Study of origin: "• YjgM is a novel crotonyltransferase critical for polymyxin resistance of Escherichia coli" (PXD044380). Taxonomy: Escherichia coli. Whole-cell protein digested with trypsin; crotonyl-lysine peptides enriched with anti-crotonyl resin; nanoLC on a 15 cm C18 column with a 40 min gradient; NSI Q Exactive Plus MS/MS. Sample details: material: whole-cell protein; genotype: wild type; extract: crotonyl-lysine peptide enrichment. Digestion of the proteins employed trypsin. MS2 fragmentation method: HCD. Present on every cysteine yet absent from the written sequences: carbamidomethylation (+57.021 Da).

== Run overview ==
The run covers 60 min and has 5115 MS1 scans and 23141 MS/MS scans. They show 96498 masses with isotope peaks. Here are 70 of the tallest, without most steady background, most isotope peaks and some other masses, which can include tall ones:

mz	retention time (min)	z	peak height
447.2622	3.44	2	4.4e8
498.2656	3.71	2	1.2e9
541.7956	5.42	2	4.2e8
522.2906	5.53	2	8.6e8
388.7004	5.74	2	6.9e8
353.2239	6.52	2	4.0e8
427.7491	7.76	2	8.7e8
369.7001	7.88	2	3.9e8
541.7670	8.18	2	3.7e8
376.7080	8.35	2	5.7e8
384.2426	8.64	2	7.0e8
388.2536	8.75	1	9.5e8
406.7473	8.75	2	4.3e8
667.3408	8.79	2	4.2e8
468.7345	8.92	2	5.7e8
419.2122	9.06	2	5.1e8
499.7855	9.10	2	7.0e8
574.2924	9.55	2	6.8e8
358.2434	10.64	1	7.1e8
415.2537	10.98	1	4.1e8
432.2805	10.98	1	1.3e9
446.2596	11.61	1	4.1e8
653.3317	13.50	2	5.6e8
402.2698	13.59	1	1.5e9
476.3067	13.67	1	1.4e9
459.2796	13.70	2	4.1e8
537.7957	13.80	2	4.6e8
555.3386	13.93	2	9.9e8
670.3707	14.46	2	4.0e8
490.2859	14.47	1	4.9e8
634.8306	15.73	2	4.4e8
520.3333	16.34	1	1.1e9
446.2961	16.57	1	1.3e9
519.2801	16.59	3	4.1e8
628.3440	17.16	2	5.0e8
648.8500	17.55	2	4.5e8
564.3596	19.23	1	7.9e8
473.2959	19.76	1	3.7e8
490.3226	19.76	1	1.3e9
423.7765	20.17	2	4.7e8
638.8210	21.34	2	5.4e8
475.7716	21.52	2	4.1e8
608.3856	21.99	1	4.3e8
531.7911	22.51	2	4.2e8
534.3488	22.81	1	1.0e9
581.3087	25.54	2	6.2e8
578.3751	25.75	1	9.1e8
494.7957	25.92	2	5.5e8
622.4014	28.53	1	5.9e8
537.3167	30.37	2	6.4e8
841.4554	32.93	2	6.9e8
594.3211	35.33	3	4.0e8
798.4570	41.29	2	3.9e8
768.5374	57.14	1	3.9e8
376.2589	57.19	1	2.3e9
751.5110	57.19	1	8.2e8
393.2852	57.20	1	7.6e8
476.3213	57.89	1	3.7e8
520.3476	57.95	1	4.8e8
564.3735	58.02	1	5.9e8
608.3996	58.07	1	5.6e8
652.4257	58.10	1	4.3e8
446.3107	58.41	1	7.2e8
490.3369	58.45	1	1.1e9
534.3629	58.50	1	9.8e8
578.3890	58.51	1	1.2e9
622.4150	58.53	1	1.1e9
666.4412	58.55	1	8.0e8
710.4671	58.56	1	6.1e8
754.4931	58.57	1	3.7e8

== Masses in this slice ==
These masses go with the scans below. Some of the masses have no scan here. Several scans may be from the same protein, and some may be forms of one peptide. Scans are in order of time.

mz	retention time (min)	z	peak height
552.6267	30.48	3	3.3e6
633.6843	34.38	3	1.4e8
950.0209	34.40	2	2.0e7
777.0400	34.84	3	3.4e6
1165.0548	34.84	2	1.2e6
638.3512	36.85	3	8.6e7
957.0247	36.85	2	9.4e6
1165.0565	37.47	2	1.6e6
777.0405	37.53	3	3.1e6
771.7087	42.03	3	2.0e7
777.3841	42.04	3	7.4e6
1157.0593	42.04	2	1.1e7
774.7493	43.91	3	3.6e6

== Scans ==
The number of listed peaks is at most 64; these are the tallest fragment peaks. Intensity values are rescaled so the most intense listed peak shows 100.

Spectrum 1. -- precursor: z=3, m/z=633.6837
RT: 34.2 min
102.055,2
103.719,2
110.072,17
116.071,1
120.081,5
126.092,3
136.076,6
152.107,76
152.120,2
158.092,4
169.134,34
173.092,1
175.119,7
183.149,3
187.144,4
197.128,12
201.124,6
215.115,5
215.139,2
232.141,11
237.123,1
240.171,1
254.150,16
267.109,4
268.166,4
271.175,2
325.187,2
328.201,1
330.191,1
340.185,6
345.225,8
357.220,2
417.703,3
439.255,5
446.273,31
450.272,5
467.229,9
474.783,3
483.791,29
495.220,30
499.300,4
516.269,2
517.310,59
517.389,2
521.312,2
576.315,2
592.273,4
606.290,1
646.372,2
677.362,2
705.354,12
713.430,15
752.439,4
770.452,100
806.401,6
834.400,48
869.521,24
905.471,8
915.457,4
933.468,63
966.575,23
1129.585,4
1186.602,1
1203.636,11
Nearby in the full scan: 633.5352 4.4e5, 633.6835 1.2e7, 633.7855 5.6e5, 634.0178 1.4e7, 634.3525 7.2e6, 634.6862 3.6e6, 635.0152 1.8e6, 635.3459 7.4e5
Ranking:
* DLEHPIEVPVGK(cr)ATLGR [99%]
Source protein: ATP synthase subunit beta (atpD, P0ABB6)
Fragment assignments:
- 102.055: immonium E
- 110.072: immonium H
- 158.092: y1-NH3
- 169.134: VP-CO internal
- 173.092: AT internal
- 175.119: y1
- 187.144: TL-CO internal
- 197.128: VP internal
- 201.124: a2
- 215.115: y2-NH3
- 215.139: TL internal
- 232.141: y2
- 240.171: K(cr)A-CO internal
- 254.150: GK(cr) internal
- 267.109: EH internal
- 268.166: K(cr)A internal
- 325.187: GK(cr)A internal
- 328.201: y3-NH3
- 340.185: PIE internal
- 345.225: y3
- 357.220: y6^2+
- 417.703: b7^2+
- 439.255: PIEV internal
- 446.273: y4
- 450.272: PVGK(cr) internal
- 467.229: a4
- 474.783: y9-H2O^2+
- 483.791: y9^2+
- 495.220: b4
- 499.300: y5-H2O
- 517.310: y5
- 521.312: PVGK(cr)A internal
- 592.273: b5
- 677.362: a6
- 705.354: b6
- 713.430: y6
- 752.439: y7-H2O
- 770.452: y7
- 806.401: a7
- 834.400: b7
- 869.521: y8
- 905.471: a8
- 915.457: b8-H2O
- 933.468: b8
- 966.575: y9
- 1129.585: b10
- 1186.602: b11

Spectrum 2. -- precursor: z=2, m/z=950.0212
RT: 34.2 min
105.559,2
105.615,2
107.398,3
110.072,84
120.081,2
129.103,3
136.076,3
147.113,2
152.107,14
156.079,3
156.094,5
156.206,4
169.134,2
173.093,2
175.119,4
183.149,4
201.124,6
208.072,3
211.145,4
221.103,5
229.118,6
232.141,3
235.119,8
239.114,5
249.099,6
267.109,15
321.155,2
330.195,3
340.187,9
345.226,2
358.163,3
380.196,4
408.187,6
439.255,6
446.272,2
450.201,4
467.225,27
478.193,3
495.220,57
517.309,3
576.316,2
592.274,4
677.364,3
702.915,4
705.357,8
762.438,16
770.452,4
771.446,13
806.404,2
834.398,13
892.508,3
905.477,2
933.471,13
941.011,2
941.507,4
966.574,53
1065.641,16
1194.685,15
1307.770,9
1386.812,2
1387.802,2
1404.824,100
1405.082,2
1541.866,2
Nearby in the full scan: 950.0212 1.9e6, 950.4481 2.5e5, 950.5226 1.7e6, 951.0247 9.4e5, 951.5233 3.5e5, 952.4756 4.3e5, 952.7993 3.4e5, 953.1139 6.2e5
The same neutral mass as scan 1, in a different charge state and at about the same time. The peaks in common include scan 1's b8, y1, y2, y3, y4, y5, y7 and y9.
Ranking:
* DLEHPIEVPVGK(cr)ATLGR [99%]
Source protein: ATP synthase subunit beta (atpD, P0ABB6)
Fragment assignments:
- 110.072: immonium H
- 173.093: AT internal
- 175.119: y1
- 183.149: PI-CO internal
- 201.124: a2
- 211.145: PI internal
- 229.118: b2
- 232.141: y2
- 235.119: HP internal
- 239.114: EH-CO internal
- 249.099: EH-H2O internal
- 267.109: EH internal
- 340.187: PIE internal
- 345.226: y3
- 358.163: b3
- 380.196: LEH internal
- 439.255: PIEV internal
- 446.272: y4
- 467.225: a4
- 495.220: b4
- 517.309: y5
- 592.274: b5
- 677.364: a6
- 702.915: y13^2+
- 705.357: b6
- 762.438: y14-H2O^2+
- 770.452: y7
- 771.446: y14^2+
- 806.404: a7
- 834.398: b7
- 892.508: y16^2+
- 905.477: a8
- 933.471: b8
- 941.011: precursor-H2O^2+
- 941.507: precursor-NH3^2+
- 966.574: y9
- 1065.641: y10
- 1194.685: y11
- 1307.770: y12
- 1386.812: y13-H2O
- 1387.802: y13-NH3
- 1404.824: y13

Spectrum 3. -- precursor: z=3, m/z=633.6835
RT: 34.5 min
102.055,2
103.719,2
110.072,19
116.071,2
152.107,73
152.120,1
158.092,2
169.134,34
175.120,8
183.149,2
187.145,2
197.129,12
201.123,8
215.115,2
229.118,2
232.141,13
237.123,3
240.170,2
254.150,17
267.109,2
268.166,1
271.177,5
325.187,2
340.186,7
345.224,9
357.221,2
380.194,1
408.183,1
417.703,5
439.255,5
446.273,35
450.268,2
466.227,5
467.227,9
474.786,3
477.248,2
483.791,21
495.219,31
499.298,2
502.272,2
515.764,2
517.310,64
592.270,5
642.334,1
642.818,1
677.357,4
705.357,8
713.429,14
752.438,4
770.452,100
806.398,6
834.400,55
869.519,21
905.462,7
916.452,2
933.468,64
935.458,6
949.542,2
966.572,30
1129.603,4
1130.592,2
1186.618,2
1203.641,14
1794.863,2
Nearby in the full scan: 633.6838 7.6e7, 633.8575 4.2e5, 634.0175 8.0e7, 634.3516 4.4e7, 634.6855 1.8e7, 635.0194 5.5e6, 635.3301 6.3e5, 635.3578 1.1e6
The same precursor as scan 1 and at about the same time. The peaks in common include scan 1's y4, y5, y6, y6^2+, y7, y8, y9 and y9^2+.
Ranking:
* DLEHPIEVPVGK(cr)ATLGR [99%]
Source protein: ATP synthase subunit beta (atpD, P0ABB6)
Fragment assignments:
- 102.055: immonium E
- 110.072: immonium H
- 158.092: y1-NH3
- 169.134: VP-CO internal
- 175.120: y1
- 197.129: VP internal
- 201.123: a2
- 215.115: y2-NH3
- 229.118: b2
- 232.141: y2
- 240.170: K(cr)A-CO internal
- 254.150: GK(cr) internal
- 267.109: EH internal
- 268.166: K(cr)A internal
- 325.187: GK(cr)A internal
- 340.186: PIE internal
- 345.224: y3
- 357.221: y6^2+
- 380.194: LEH internal
- 417.703: b7^2+
- 439.255: PIEV internal
- 446.273: y4
- 450.268: PVGK(cr) internal
- 467.227: a4
- 474.786: y9-H2O^2+
- 477.248: LEHP internal
- 483.791: y9^2+
- 495.219: b4
- 499.298: y5-H2O
- 515.764: b9^2+
- 517.310: y5
- 592.270: b5
- 677.357: a6
- 705.357: b6
- 713.429: y6
- 752.438: y7-H2O
- 770.452: y7
- 834.400: b7
- 869.519: y8
- 933.468: b8
- 949.542: y9-NH3
- 966.572: y9
- 1186.618: b11

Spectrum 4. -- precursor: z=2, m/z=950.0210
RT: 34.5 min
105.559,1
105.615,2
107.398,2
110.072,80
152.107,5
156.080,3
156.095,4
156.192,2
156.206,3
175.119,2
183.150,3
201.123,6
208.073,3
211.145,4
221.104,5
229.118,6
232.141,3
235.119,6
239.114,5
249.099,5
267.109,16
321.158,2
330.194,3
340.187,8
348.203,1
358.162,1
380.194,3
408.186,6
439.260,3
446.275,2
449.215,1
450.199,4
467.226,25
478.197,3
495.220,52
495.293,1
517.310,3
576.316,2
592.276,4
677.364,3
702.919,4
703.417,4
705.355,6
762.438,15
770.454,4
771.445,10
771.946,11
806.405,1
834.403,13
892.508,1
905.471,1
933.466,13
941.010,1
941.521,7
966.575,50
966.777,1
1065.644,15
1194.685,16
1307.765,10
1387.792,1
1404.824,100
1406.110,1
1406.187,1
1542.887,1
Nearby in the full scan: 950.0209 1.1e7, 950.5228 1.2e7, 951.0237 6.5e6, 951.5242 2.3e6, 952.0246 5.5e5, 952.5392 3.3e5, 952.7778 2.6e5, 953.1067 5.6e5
Same precursor as scan 2 and at about the same time. Recurring here: that scan's y9, y10, y11, y12, y13, y13^2+, y14^2+ and y16^2+.
Ranking:
* DLEHPIEVPVGK(cr)ATLGR [99%]
Source protein: ATP synthase subunit beta (atpD, P0ABB6)
Fragment assignments:
- 110.072: immonium H
- 175.119: y1
- 183.150: PI-CO internal
- 201.123: a2
- 211.145: PI internal
- 229.118: b2
- 232.141: y2
- 235.119: HP internal
- 239.114: EH-CO internal
- 249.099: EH-H2O internal
- 267.109: EH internal
- 340.187: PIE internal
- 348.203: HPI internal
- 358.162: b3
- 380.194: LEH internal
- 446.275: y4
- 467.226: a4
- 495.220: b4
- 517.310: y5
- 592.276: b5
- 677.364: a6
- 702.919: y13^2+
- 703.417: y13^2+ isotope
- 705.355: b6
- 762.438: y14-H2O^2+
- 770.454: y7
- 771.445: y14^2+
- 771.946: y14^2+ isotope
- 806.405: a7
- 834.403: b7
- 892.508: y16^2+
- 905.471: a8
- 933.466: b8
- 941.010: precursor-H2O^2+
- 966.575: y9
- 1065.644: y10
- 1194.685: y11
- 1307.765: y12
- 1387.792: y13-NH3
- 1404.824: y13

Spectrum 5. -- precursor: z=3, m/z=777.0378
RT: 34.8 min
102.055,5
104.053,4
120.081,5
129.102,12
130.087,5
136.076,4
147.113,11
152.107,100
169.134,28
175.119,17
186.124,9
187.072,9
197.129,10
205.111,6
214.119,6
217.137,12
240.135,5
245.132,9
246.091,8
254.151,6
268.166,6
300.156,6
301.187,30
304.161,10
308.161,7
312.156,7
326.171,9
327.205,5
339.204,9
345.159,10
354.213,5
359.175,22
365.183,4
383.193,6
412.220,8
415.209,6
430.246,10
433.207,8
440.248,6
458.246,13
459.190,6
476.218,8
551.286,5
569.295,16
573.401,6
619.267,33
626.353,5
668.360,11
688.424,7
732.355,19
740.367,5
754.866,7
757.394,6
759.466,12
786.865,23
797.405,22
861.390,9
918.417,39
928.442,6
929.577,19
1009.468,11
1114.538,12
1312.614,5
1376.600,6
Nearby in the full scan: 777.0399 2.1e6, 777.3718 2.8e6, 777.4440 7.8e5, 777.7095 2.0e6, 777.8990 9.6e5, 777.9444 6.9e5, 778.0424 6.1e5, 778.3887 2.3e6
Ranking:
* IMNVLGEPVDM(ox)K(cr)GEIGEEER [99%]
Source protein: ATP synthase subunit beta (atpD, P0ABB6)
Fragment assignments:
- 102.055: immonium E
- 104.053: immonium M
- 175.119: y1
- 217.137: a2
- 245.132: b2
- 300.156: LGE internal
- 304.161: y2
- 308.161: EPV-H2O internal
- 312.156: PVD internal
- 326.171: EPV internal
- 327.205: NVL internal
- 345.159: MNV internal
- 359.175: b3
- 365.183: K(cr)GE-H2O internal
- 383.193: K(cr)GE internal
- 430.246: a4
- 433.207: y3
- 458.246: b4
- 459.190: DM(ox)K(cr) internal
- 619.267: y5
- 732.355: y6
- 740.367: b7-NH3
- 754.866: y13-CH4SO^2+
- 757.394: b7
- 786.865: y13^2+
- 861.390: y7
- 918.417: y8
- 1114.538: y9
- 1376.600: y11

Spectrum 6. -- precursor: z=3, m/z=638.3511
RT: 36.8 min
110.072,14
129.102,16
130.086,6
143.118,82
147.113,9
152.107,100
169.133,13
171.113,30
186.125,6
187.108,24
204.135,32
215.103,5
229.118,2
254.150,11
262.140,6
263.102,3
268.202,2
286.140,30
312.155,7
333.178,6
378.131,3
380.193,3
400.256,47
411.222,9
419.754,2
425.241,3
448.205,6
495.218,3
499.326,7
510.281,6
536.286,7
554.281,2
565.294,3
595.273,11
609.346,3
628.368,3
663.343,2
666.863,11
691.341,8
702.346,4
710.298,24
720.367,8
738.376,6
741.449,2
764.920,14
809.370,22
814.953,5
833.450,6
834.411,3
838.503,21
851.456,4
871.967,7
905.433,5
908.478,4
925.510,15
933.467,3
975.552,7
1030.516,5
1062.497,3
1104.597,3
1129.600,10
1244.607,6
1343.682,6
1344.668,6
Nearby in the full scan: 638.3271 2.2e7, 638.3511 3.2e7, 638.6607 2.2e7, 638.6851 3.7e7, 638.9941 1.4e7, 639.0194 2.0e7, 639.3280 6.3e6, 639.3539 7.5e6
Ranking:
* GLDVK(cr)DLEHPIEVPVGK [99%]
Source protein: ATP synthase subunit beta (atpD, P0ABB6)
Fragment assignments:
- 110.072: immonium H
- 129.102: y1-H2O
- 130.086: y1-NH3
- 143.118: a2
- 147.113: y1
- 152.107: y3^2+
- 171.113: b2
- 186.125: y2-H2O
- 187.108: y2-NH3
- 204.135: y2
- 215.103: DV internal
- 229.118: LD internal
- 254.150: PVG internal
- 286.140: b3
- 312.155: K(cr)D internal
- 380.193: LEH internal
- 400.256: y4
- 411.222: DVK(cr) internal
- 419.754: y8^2+
- 425.241: K(cr)DL internal
- 495.218: DLEH internal
- 499.326: y5
- 554.281: K(cr)DLE internal
- 609.346: y11^2+
- 628.368: y6
- 666.863: y12^2+
- 741.449: y7
- 764.920: y13^2+
- 838.503: y8
- 871.967: y15^2+
- 975.552: y9
- 1104.597: y10

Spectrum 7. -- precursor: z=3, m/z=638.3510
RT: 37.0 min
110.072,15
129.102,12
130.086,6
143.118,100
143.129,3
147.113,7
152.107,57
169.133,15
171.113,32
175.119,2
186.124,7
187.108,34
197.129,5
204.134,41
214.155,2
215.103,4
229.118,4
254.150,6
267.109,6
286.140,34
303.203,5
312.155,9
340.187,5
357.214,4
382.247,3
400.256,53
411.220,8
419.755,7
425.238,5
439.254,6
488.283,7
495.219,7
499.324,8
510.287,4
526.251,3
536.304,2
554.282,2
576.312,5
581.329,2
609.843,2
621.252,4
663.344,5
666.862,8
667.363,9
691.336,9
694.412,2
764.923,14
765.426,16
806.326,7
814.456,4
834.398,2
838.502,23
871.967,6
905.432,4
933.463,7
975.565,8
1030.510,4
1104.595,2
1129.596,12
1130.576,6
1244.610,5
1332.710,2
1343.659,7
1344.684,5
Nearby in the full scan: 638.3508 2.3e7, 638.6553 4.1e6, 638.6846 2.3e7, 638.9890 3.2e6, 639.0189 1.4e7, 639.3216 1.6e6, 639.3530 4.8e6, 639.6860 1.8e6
Same precursor as scan 6 and at about the same time. The peaks in common include scan 6's y5, y8, y8^2+, y9, y10, y12^2+, y13^2+ and y15^2+.
Ranking:
* GLDVK(cr)DLEHPIEVPVGK [99%]
Source protein: ATP synthase subunit beta (atpD, P0ABB6)
Fragment assignments:
- 110.072: immonium H
- 129.102: y1-H2O
- 130.086: y1-NH3
- 143.118: a2
- 147.113: y1
- 152.107: y3^2+
- 169.133: VP-CO internal
- 171.113: b2
- 186.124: y2-H2O
- 187.108: y2-NH3
- 197.129: VP internal
- 204.134: y2
- 215.103: DV internal
- 229.118: LD internal
- 254.150: PVG internal
- 267.109: EH internal
- 286.140: b3
- 303.203: y3
- 312.155: K(cr)D internal
- 340.187: PIE internal
- 382.247: y4-H2O
- 400.256: y4
- 419.755: y8^2+
- 425.238: K(cr)DL internal
- 439.254: PIEV internal
- 488.283: y9^2+
- 495.219: DLEH internal
- 499.324: y5
- 526.251: DVK(cr)D internal
- 536.304: PIEVP internal
- 554.282: K(cr)DLE internal
- 581.329: b5
- 666.862: y12^2+
- 667.363: y12^2+ isotope
- 764.923: y13^2+
- 765.426: y13^2+ isotope
- 814.456: y14^2+
- 838.502: y8
- 871.967: y15^2+
- 975.565: y9
- 1104.595: y10
- 1332.710: y12

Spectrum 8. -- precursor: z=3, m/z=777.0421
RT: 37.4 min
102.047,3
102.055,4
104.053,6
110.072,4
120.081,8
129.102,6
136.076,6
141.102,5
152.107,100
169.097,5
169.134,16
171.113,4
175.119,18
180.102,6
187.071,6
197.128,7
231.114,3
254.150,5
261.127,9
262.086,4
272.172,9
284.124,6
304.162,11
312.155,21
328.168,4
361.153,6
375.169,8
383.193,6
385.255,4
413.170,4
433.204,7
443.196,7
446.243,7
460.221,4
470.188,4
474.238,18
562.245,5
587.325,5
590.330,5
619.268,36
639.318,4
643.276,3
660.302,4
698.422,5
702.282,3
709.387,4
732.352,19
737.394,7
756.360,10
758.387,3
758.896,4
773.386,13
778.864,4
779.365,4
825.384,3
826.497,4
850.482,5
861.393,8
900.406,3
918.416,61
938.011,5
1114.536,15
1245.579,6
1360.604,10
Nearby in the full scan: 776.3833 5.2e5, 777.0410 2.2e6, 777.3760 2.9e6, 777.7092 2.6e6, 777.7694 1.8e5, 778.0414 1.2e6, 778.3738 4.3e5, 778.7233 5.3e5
Same precursor as scan 5, but 3 min later. A modification may sit on another residue here, which would move the fragments between the two sites. The peaks in common include scan 5's y1, y2, y3, y5, y6, y7, y8 and y9.
Ranking:
* IM(ox)NVLGEPVDMK(cr)GEIGEEER [99%]
Source protein: ATP synthase subunit beta (atpD, P0ABB6)
Fragment assignments:
- 102.055: immonium E
- 104.053: immonium M
- 171.113: LG internal
- 175.119: y1
- 187.071: GE internal
- 197.128: b2-CH4SO
- 254.150: K(cr)G internal
- 261.127: b2
- 262.086: M(ox)N internal
- 284.124: GEP internal
- 304.162: y2
- 312.155: PVD internal
- 328.168: MK(cr) internal
- 361.153: M(ox)NV internal
- 375.169: b3
- 383.193: K(cr)GE internal
- 433.204: y3
- 443.196: DMK(cr) internal
- 446.243: a4
- 474.238: b4
- 562.245: y4
- 587.325: b5
- 619.268: y5
- 639.318: PVDMK(cr) internal
- 709.387: b7-CH4SO
- 732.352: y6
- 756.360: b7-NH3
- 773.386: b7
- 778.864: y13^2+
- 779.365: y13^2+ isotope
- 861.393: y7
- 900.406: y8-H2O
- 918.416: y8
- 1114.536: y9
- 1245.579: y10
- 1360.604: y11

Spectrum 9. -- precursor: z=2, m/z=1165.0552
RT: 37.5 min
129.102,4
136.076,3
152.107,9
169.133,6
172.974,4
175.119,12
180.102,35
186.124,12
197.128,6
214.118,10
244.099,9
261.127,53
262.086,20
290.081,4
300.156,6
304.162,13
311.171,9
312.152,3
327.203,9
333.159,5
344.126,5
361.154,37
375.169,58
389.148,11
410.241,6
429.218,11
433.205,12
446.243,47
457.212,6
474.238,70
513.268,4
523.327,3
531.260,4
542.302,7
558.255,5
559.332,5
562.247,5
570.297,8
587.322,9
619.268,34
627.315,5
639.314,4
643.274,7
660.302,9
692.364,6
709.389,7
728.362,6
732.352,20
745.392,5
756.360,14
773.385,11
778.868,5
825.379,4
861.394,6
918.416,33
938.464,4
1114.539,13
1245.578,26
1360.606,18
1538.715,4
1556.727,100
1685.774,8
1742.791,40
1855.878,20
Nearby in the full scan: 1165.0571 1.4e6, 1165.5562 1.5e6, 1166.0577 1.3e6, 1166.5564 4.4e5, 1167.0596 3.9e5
The same neutral mass as scan 5, in a different charge state, but 3 min later. A modification may sit on another residue here, which would move the fragments between the two sites. Recurring here: scan 5's y1, y2, y3, y5, y6, y7, y8 and y9.
Ranking:
* IM(ox)NVLGEPVDMK(cr)GEIGEEER [99%]
Source protein: ATP synthase subunit beta (atpD, P0ABB6)
Fragment assignments:
- 175.119: y1
- 186.124: NV-CO internal
- 197.128: b2-CH4SO
- 214.118: NV internal
- 261.127: b2
- 262.086: M(ox)N internal
- 300.156: LGE internal
- 304.162: y2
- 311.171: b3-CH4SO
- 312.152: PVD internal
- 327.203: NVL internal
- 361.154: M(ox)NV internal
- 375.169: b3
- 410.241: b4-CH4SO
- 433.205: y3
- 446.243: a4
- 457.212: b4-NH3
- 474.238: b4
- 523.327: b5-CH4SO
- 562.247: y4
- 570.297: b5-NH3
- 587.322: b5
- 619.268: y5
- 627.315: b6-NH3
- 639.314: PVDMK(cr) internal
- 709.389: b7-CH4SO
- 732.352: y6
- 745.392: a7
- 756.360: b7-NH3
- 773.385: b7
- 778.868: y13^2+
- 861.394: y7
- 918.416: y8
- 1114.539: y9
- 1245.578: y10
- 1360.606: y11
- 1538.715: y13-H2O
- 1556.727: y13
- 1685.774: y14
- 1742.791: y15
- 1855.878: y16

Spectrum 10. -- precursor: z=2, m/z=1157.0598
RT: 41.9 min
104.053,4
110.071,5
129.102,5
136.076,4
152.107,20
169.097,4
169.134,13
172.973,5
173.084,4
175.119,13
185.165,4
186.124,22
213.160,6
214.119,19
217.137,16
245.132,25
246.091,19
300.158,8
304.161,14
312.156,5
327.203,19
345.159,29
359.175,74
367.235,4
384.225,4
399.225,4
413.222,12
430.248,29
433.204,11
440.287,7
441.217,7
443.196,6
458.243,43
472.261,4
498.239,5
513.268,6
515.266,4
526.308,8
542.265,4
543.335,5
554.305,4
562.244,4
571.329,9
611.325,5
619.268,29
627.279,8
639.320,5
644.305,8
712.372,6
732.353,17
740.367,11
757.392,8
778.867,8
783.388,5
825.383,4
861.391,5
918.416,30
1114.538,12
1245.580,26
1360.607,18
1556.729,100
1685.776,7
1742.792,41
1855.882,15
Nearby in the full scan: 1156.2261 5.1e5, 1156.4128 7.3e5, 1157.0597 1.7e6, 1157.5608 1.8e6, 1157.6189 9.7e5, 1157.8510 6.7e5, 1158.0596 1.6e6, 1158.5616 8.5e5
Compared with scan 5, this peptide measures about 15.99 Da lighter. Shared peaks include scan 5's y1, y2, y3, y5, y6, y7, y8 and y9. Moved by the same mass, divided by the ion's charge: that scan's y11 to 1360.607, y13^2+ to 778.867.
Ranking:
* IMNVLGEPVDMK(cr)GEIGEEER [99%]
Source protein: ATP synthase subunit beta (atpD, P0ABB6)
Fragment assignments:
- 104.053: immonium M
- 175.119: y1
- 185.165: VL-CO internal
- 186.124: NV-CO internal
- 213.160: VL internal
- 214.119: NV internal
- 217.137: a2
- 245.132: b2
- 246.091: MN internal
- 300.158: LGE internal
- 304.161: y2
- 312.156: PVD internal
- 327.203: NVL internal
- 345.159: MNV internal
- 359.175: b3
- 384.225: NVLG internal
- 399.225: VLGE internal
- 430.248: a4
- 433.204: y3
- 441.217: b4-NH3
- 443.196: DMK(cr) internal
- 458.243: b4
- 542.265: VDMK(cr) internal
- 543.335: a5
- 554.305: b5-NH3
- 562.244: y4
- 571.329: b5
- 611.325: b6-NH3
- 619.268: y5
- 639.320: PVDMK(cr) internal
- 732.353: y6
- 740.367: b7-NH3
- 757.392: b7
- 778.867: y13^2+
- 861.391: y7
- 918.416: y8
- 1114.538: y9
- 1245.580: y10
- 1360.607: y11
- 1556.729: y13
- 1685.776: y14
- 1742.792: y15
- 1855.882: y16

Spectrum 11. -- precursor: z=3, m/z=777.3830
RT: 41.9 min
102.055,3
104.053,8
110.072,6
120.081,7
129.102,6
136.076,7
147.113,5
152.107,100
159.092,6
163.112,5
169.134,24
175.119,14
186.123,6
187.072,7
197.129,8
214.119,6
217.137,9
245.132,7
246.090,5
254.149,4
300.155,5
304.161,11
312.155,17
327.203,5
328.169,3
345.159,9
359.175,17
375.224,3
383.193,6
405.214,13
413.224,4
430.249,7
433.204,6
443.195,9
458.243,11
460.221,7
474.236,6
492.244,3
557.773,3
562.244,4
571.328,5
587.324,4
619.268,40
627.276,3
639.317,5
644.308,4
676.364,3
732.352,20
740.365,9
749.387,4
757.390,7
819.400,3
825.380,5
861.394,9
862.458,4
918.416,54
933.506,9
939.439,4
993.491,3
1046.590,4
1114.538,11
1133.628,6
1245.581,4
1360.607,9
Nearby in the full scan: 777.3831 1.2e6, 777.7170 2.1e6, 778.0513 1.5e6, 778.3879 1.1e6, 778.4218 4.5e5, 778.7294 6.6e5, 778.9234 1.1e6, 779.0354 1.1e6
Ranking:
* IMNVLGEPVDM(ox)K(cr)GEIGEEER with an M+1 precursor [55%]
* IMNVLGEP(ox)VDMK(cr)GEIGEEER with an M+1 precursor [35%]
Source protein: ATP synthase subunit beta (atpD, P0ABB6)
Fragment assignments, taking the likeliest candidate:
- 102.055: immonium E
- 104.053: immonium M
- 175.119: y1
- 217.137: a2
- 245.132: b2
- 300.155: LGE internal
- 304.161: y2
- 312.155: PVD internal
- 327.203: NVL internal
- 345.159: MNV internal
- 359.175: b3
- 383.193: K(cr)GE internal
- 430.249: a4
- 433.204: y3
- 458.243: b4
- 557.773: y9^2+
- 562.244: y4
- 571.328: b5
- 619.268: y5
- 732.352: y6
- 740.365: b7-NH3
- 757.390: b7
- 861.394: y7
- 918.416: y8
- 1114.538: y9

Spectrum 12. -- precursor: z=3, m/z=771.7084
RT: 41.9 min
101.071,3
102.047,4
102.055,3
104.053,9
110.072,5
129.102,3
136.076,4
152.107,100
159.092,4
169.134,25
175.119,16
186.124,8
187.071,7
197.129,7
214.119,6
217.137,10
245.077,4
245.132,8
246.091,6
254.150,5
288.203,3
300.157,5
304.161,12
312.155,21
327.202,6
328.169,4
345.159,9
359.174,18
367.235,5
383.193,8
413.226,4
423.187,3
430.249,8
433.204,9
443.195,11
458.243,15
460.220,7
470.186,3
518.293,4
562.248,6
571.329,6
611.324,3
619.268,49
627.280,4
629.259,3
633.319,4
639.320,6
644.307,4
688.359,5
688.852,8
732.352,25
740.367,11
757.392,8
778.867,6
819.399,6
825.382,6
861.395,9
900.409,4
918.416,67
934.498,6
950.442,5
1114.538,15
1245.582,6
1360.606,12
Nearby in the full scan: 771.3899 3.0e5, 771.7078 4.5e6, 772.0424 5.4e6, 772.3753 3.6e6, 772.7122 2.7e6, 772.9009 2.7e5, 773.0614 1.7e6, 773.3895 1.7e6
Same neutral mass as scan 10, in a different charge state and at about the same time. Shared peaks include scan 10's y5, y6, y7, y8, y9, y10, y11 and y13^2+.
Ranking:
* IMNVLGEPVDMK(cr)GEIGEEER [99%]
Source protein: ATP synthase subunit beta (atpD, P0ABB6)
Fragment assignments:
- 102.055: immonium E
- 104.053: immonium M
- 169.134: PV-CO internal
- 175.119: y1
- 186.124: NV-CO internal
- 187.071: GE internal
- 197.129: PV internal
- 214.119: NV internal
- 217.137: a2
- 245.132: b2
- 246.091: MN internal
- 254.150: K(cr)G internal
- 300.157: LGE internal
- 304.161: y2
- 312.155: PVD internal
- 327.202: NVL internal
- 328.169: MK(cr) internal
- 345.159: MNV internal
- 359.174: b3
- 383.193: K(cr)GE internal
- 430.249: a4
- 433.204: y3
- 443.195: DMK(cr) internal
- 458.243: b4
- 562.248: y4
- 571.329: b5
- 611.324: b6-NH3
- 619.268: y5
- 639.320: PVDMK(cr) internal
- 732.352: y6
- 740.367: b7-NH3
- 757.392: b7
- 778.867: y13^2+
- 861.395: y7
- 900.409: y8-H2O
- 918.416: y8
- 1114.538: y9
- 1245.582: y10
- 1360.606: y11

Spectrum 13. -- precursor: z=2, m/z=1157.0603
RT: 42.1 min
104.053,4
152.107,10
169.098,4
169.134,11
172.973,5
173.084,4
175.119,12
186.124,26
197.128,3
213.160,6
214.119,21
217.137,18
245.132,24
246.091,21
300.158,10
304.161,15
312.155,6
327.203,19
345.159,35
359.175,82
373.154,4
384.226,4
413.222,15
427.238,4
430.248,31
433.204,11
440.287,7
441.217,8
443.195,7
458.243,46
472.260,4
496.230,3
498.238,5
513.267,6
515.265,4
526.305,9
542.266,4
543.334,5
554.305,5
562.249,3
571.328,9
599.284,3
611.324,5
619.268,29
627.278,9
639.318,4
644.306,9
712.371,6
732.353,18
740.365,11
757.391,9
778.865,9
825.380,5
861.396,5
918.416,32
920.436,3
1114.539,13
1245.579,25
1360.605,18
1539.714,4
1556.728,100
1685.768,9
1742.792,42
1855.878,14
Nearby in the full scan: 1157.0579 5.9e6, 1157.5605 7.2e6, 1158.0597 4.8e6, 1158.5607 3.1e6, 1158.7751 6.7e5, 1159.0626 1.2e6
Same precursor as scan 10 and at about the same time. The peaks in common include scan 10's y9, y10, y11, y13, y13^2+, y14, y15 and y16.
Ranking:
* IMNVLGEPVDMK(cr)GEIGEEER [99%]
Source protein: ATP synthase subunit beta (atpD, P0ABB6)
Fragment assignments:
- 104.053: immonium M
- 169.134: PV-CO internal
- 175.119: y1
- 186.124: NV-CO internal
- 197.128: PV internal
- 213.160: VL internal
- 214.119: NV internal
- 217.137: a2
- 245.132: b2
- 246.091: MN internal
- 300.158: LGE internal
- 304.161: y2
- 312.155: PVD internal
- 327.203: NVL internal
- 345.159: MNV internal
- 359.175: b3
- 384.226: NVLG internal
- 430.248: a4
- 433.204: y3
- 441.217: b4-NH3
- 443.195: DMK(cr) internal
- 458.243: b4
- 542.266: VDMK(cr) internal
- 543.334: a5
- 554.305: b5-NH3
- 562.249: y4
- 571.328: b5
- 611.324: b6-NH3
- 619.268: y5
- 639.318: PVDMK(cr) internal
- 732.353: y6
- 740.365: b7-NH3
- 757.391: b7
- 778.865: y13^2+
- 861.396: y7
- 918.416: y8
- 1114.539: y9
- 1245.579: y10
- 1360.605: y11
- 1556.728: y13
- 1685.768: y14
- 1742.792: y15
- 1855.878: y16

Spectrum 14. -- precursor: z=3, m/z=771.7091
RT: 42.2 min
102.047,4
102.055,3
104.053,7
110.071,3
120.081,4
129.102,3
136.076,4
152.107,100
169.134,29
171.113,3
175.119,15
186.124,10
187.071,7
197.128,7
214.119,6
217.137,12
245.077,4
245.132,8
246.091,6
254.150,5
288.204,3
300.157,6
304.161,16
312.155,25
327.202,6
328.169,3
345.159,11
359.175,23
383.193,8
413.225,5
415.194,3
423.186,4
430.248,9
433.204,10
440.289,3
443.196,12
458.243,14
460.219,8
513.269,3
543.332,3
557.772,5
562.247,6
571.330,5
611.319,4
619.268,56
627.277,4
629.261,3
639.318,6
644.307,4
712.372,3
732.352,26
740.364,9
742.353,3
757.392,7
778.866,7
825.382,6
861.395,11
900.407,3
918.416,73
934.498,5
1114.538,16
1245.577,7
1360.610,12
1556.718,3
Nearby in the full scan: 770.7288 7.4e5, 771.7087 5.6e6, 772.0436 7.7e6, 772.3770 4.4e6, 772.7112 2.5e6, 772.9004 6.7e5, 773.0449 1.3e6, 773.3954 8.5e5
Same neutral mass as scan 10, at another charge and at about the same time. Shared peaks include that scan's y6, y7, y8, y9, y10, y11, y13 and y13^2+.
Ranking:
* IMNVLGEPVDMK(cr)GEIGEEER [99%]
Source protein: ATP synthase subunit beta (atpD, P0ABB6)
Fragment assignments:
- 102.055: immonium E
- 104.053: immonium M
- 169.134: PV-CO internal
- 171.113: LG internal
- 175.119: y1
- 186.124: NV-CO internal
- 187.071: GE internal
- 197.128: PV internal
- 214.119: NV internal
- 217.137: a2
- 245.132: b2
- 246.091: MN internal
- 254.150: K(cr)G internal
- 300.157: LGE internal
- 304.161: y2
- 312.155: PVD internal
- 327.202: NVL internal
- 328.169: MK(cr) internal
- 345.159: MNV internal
- 359.175: b3
- 383.193: K(cr)GE internal
- 415.194: y3-H2O
- 430.248: a4
- 433.204: y3
- 443.196: DMK(cr) internal
- 458.243: b4
- 543.332: a5
- 557.772: y9^2+
- 562.247: y4
- 571.330: b5
- 611.319: b6-NH3
- 619.268: y5
- 639.318: PVDMK(cr) internal
- 732.352: y6
- 740.364: b7-NH3
- 757.392: b7
- 778.866: y13^2+
- 861.395: y7
- 900.407: y8-H2O
- 918.416: y8
- 1114.538: y9
- 1245.577: y10
- 1360.610: y11
- 1556.718: y13

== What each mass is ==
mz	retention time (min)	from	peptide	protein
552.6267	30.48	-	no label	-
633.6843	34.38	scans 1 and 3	DLEHPIEVPVGK(cr)ATLGR	atpD
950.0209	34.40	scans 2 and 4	DLEHPIEVPVGK(cr)ATLGR	atpD
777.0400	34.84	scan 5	IMNVLGEPVDM(ox)K(cr)GEIGEEER	atpD
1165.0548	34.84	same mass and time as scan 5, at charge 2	IMNVLGEPVDM(ox)K(cr)GEIGEEER	atpD
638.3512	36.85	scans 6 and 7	GLDVK(cr)DLEHPIEVPVGK	atpD
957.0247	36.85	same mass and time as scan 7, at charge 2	GLDVK(cr)DLEHPIEVPVGK	atpD
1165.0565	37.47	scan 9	IM(ox)NVLGEPVDMK(cr)GEIGEEER	atpD
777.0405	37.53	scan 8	IM(ox)NVLGEPVDMK(cr)GEIGEEER	atpD
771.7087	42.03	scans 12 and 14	IMNVLGEPVDMK(cr)GEIGEEER	atpD
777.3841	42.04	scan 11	IMNVLGEPVDM(ox)K(cr)GEIGEEER with an M+1 precursor (site uncertain)	atpD
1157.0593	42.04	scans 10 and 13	IMNVLGEPVDMK(cr)GEIGEEER	atpD
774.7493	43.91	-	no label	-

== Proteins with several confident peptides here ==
- Scans 1, 2, 3, 4, 5, 6, 7, 8, 9, 10, 11, 12, 13 and 14: 3 peptides of ATP synthase subunit beta (atpD, P0ABB6). These scans cover residues 66-107 of its 460 residues.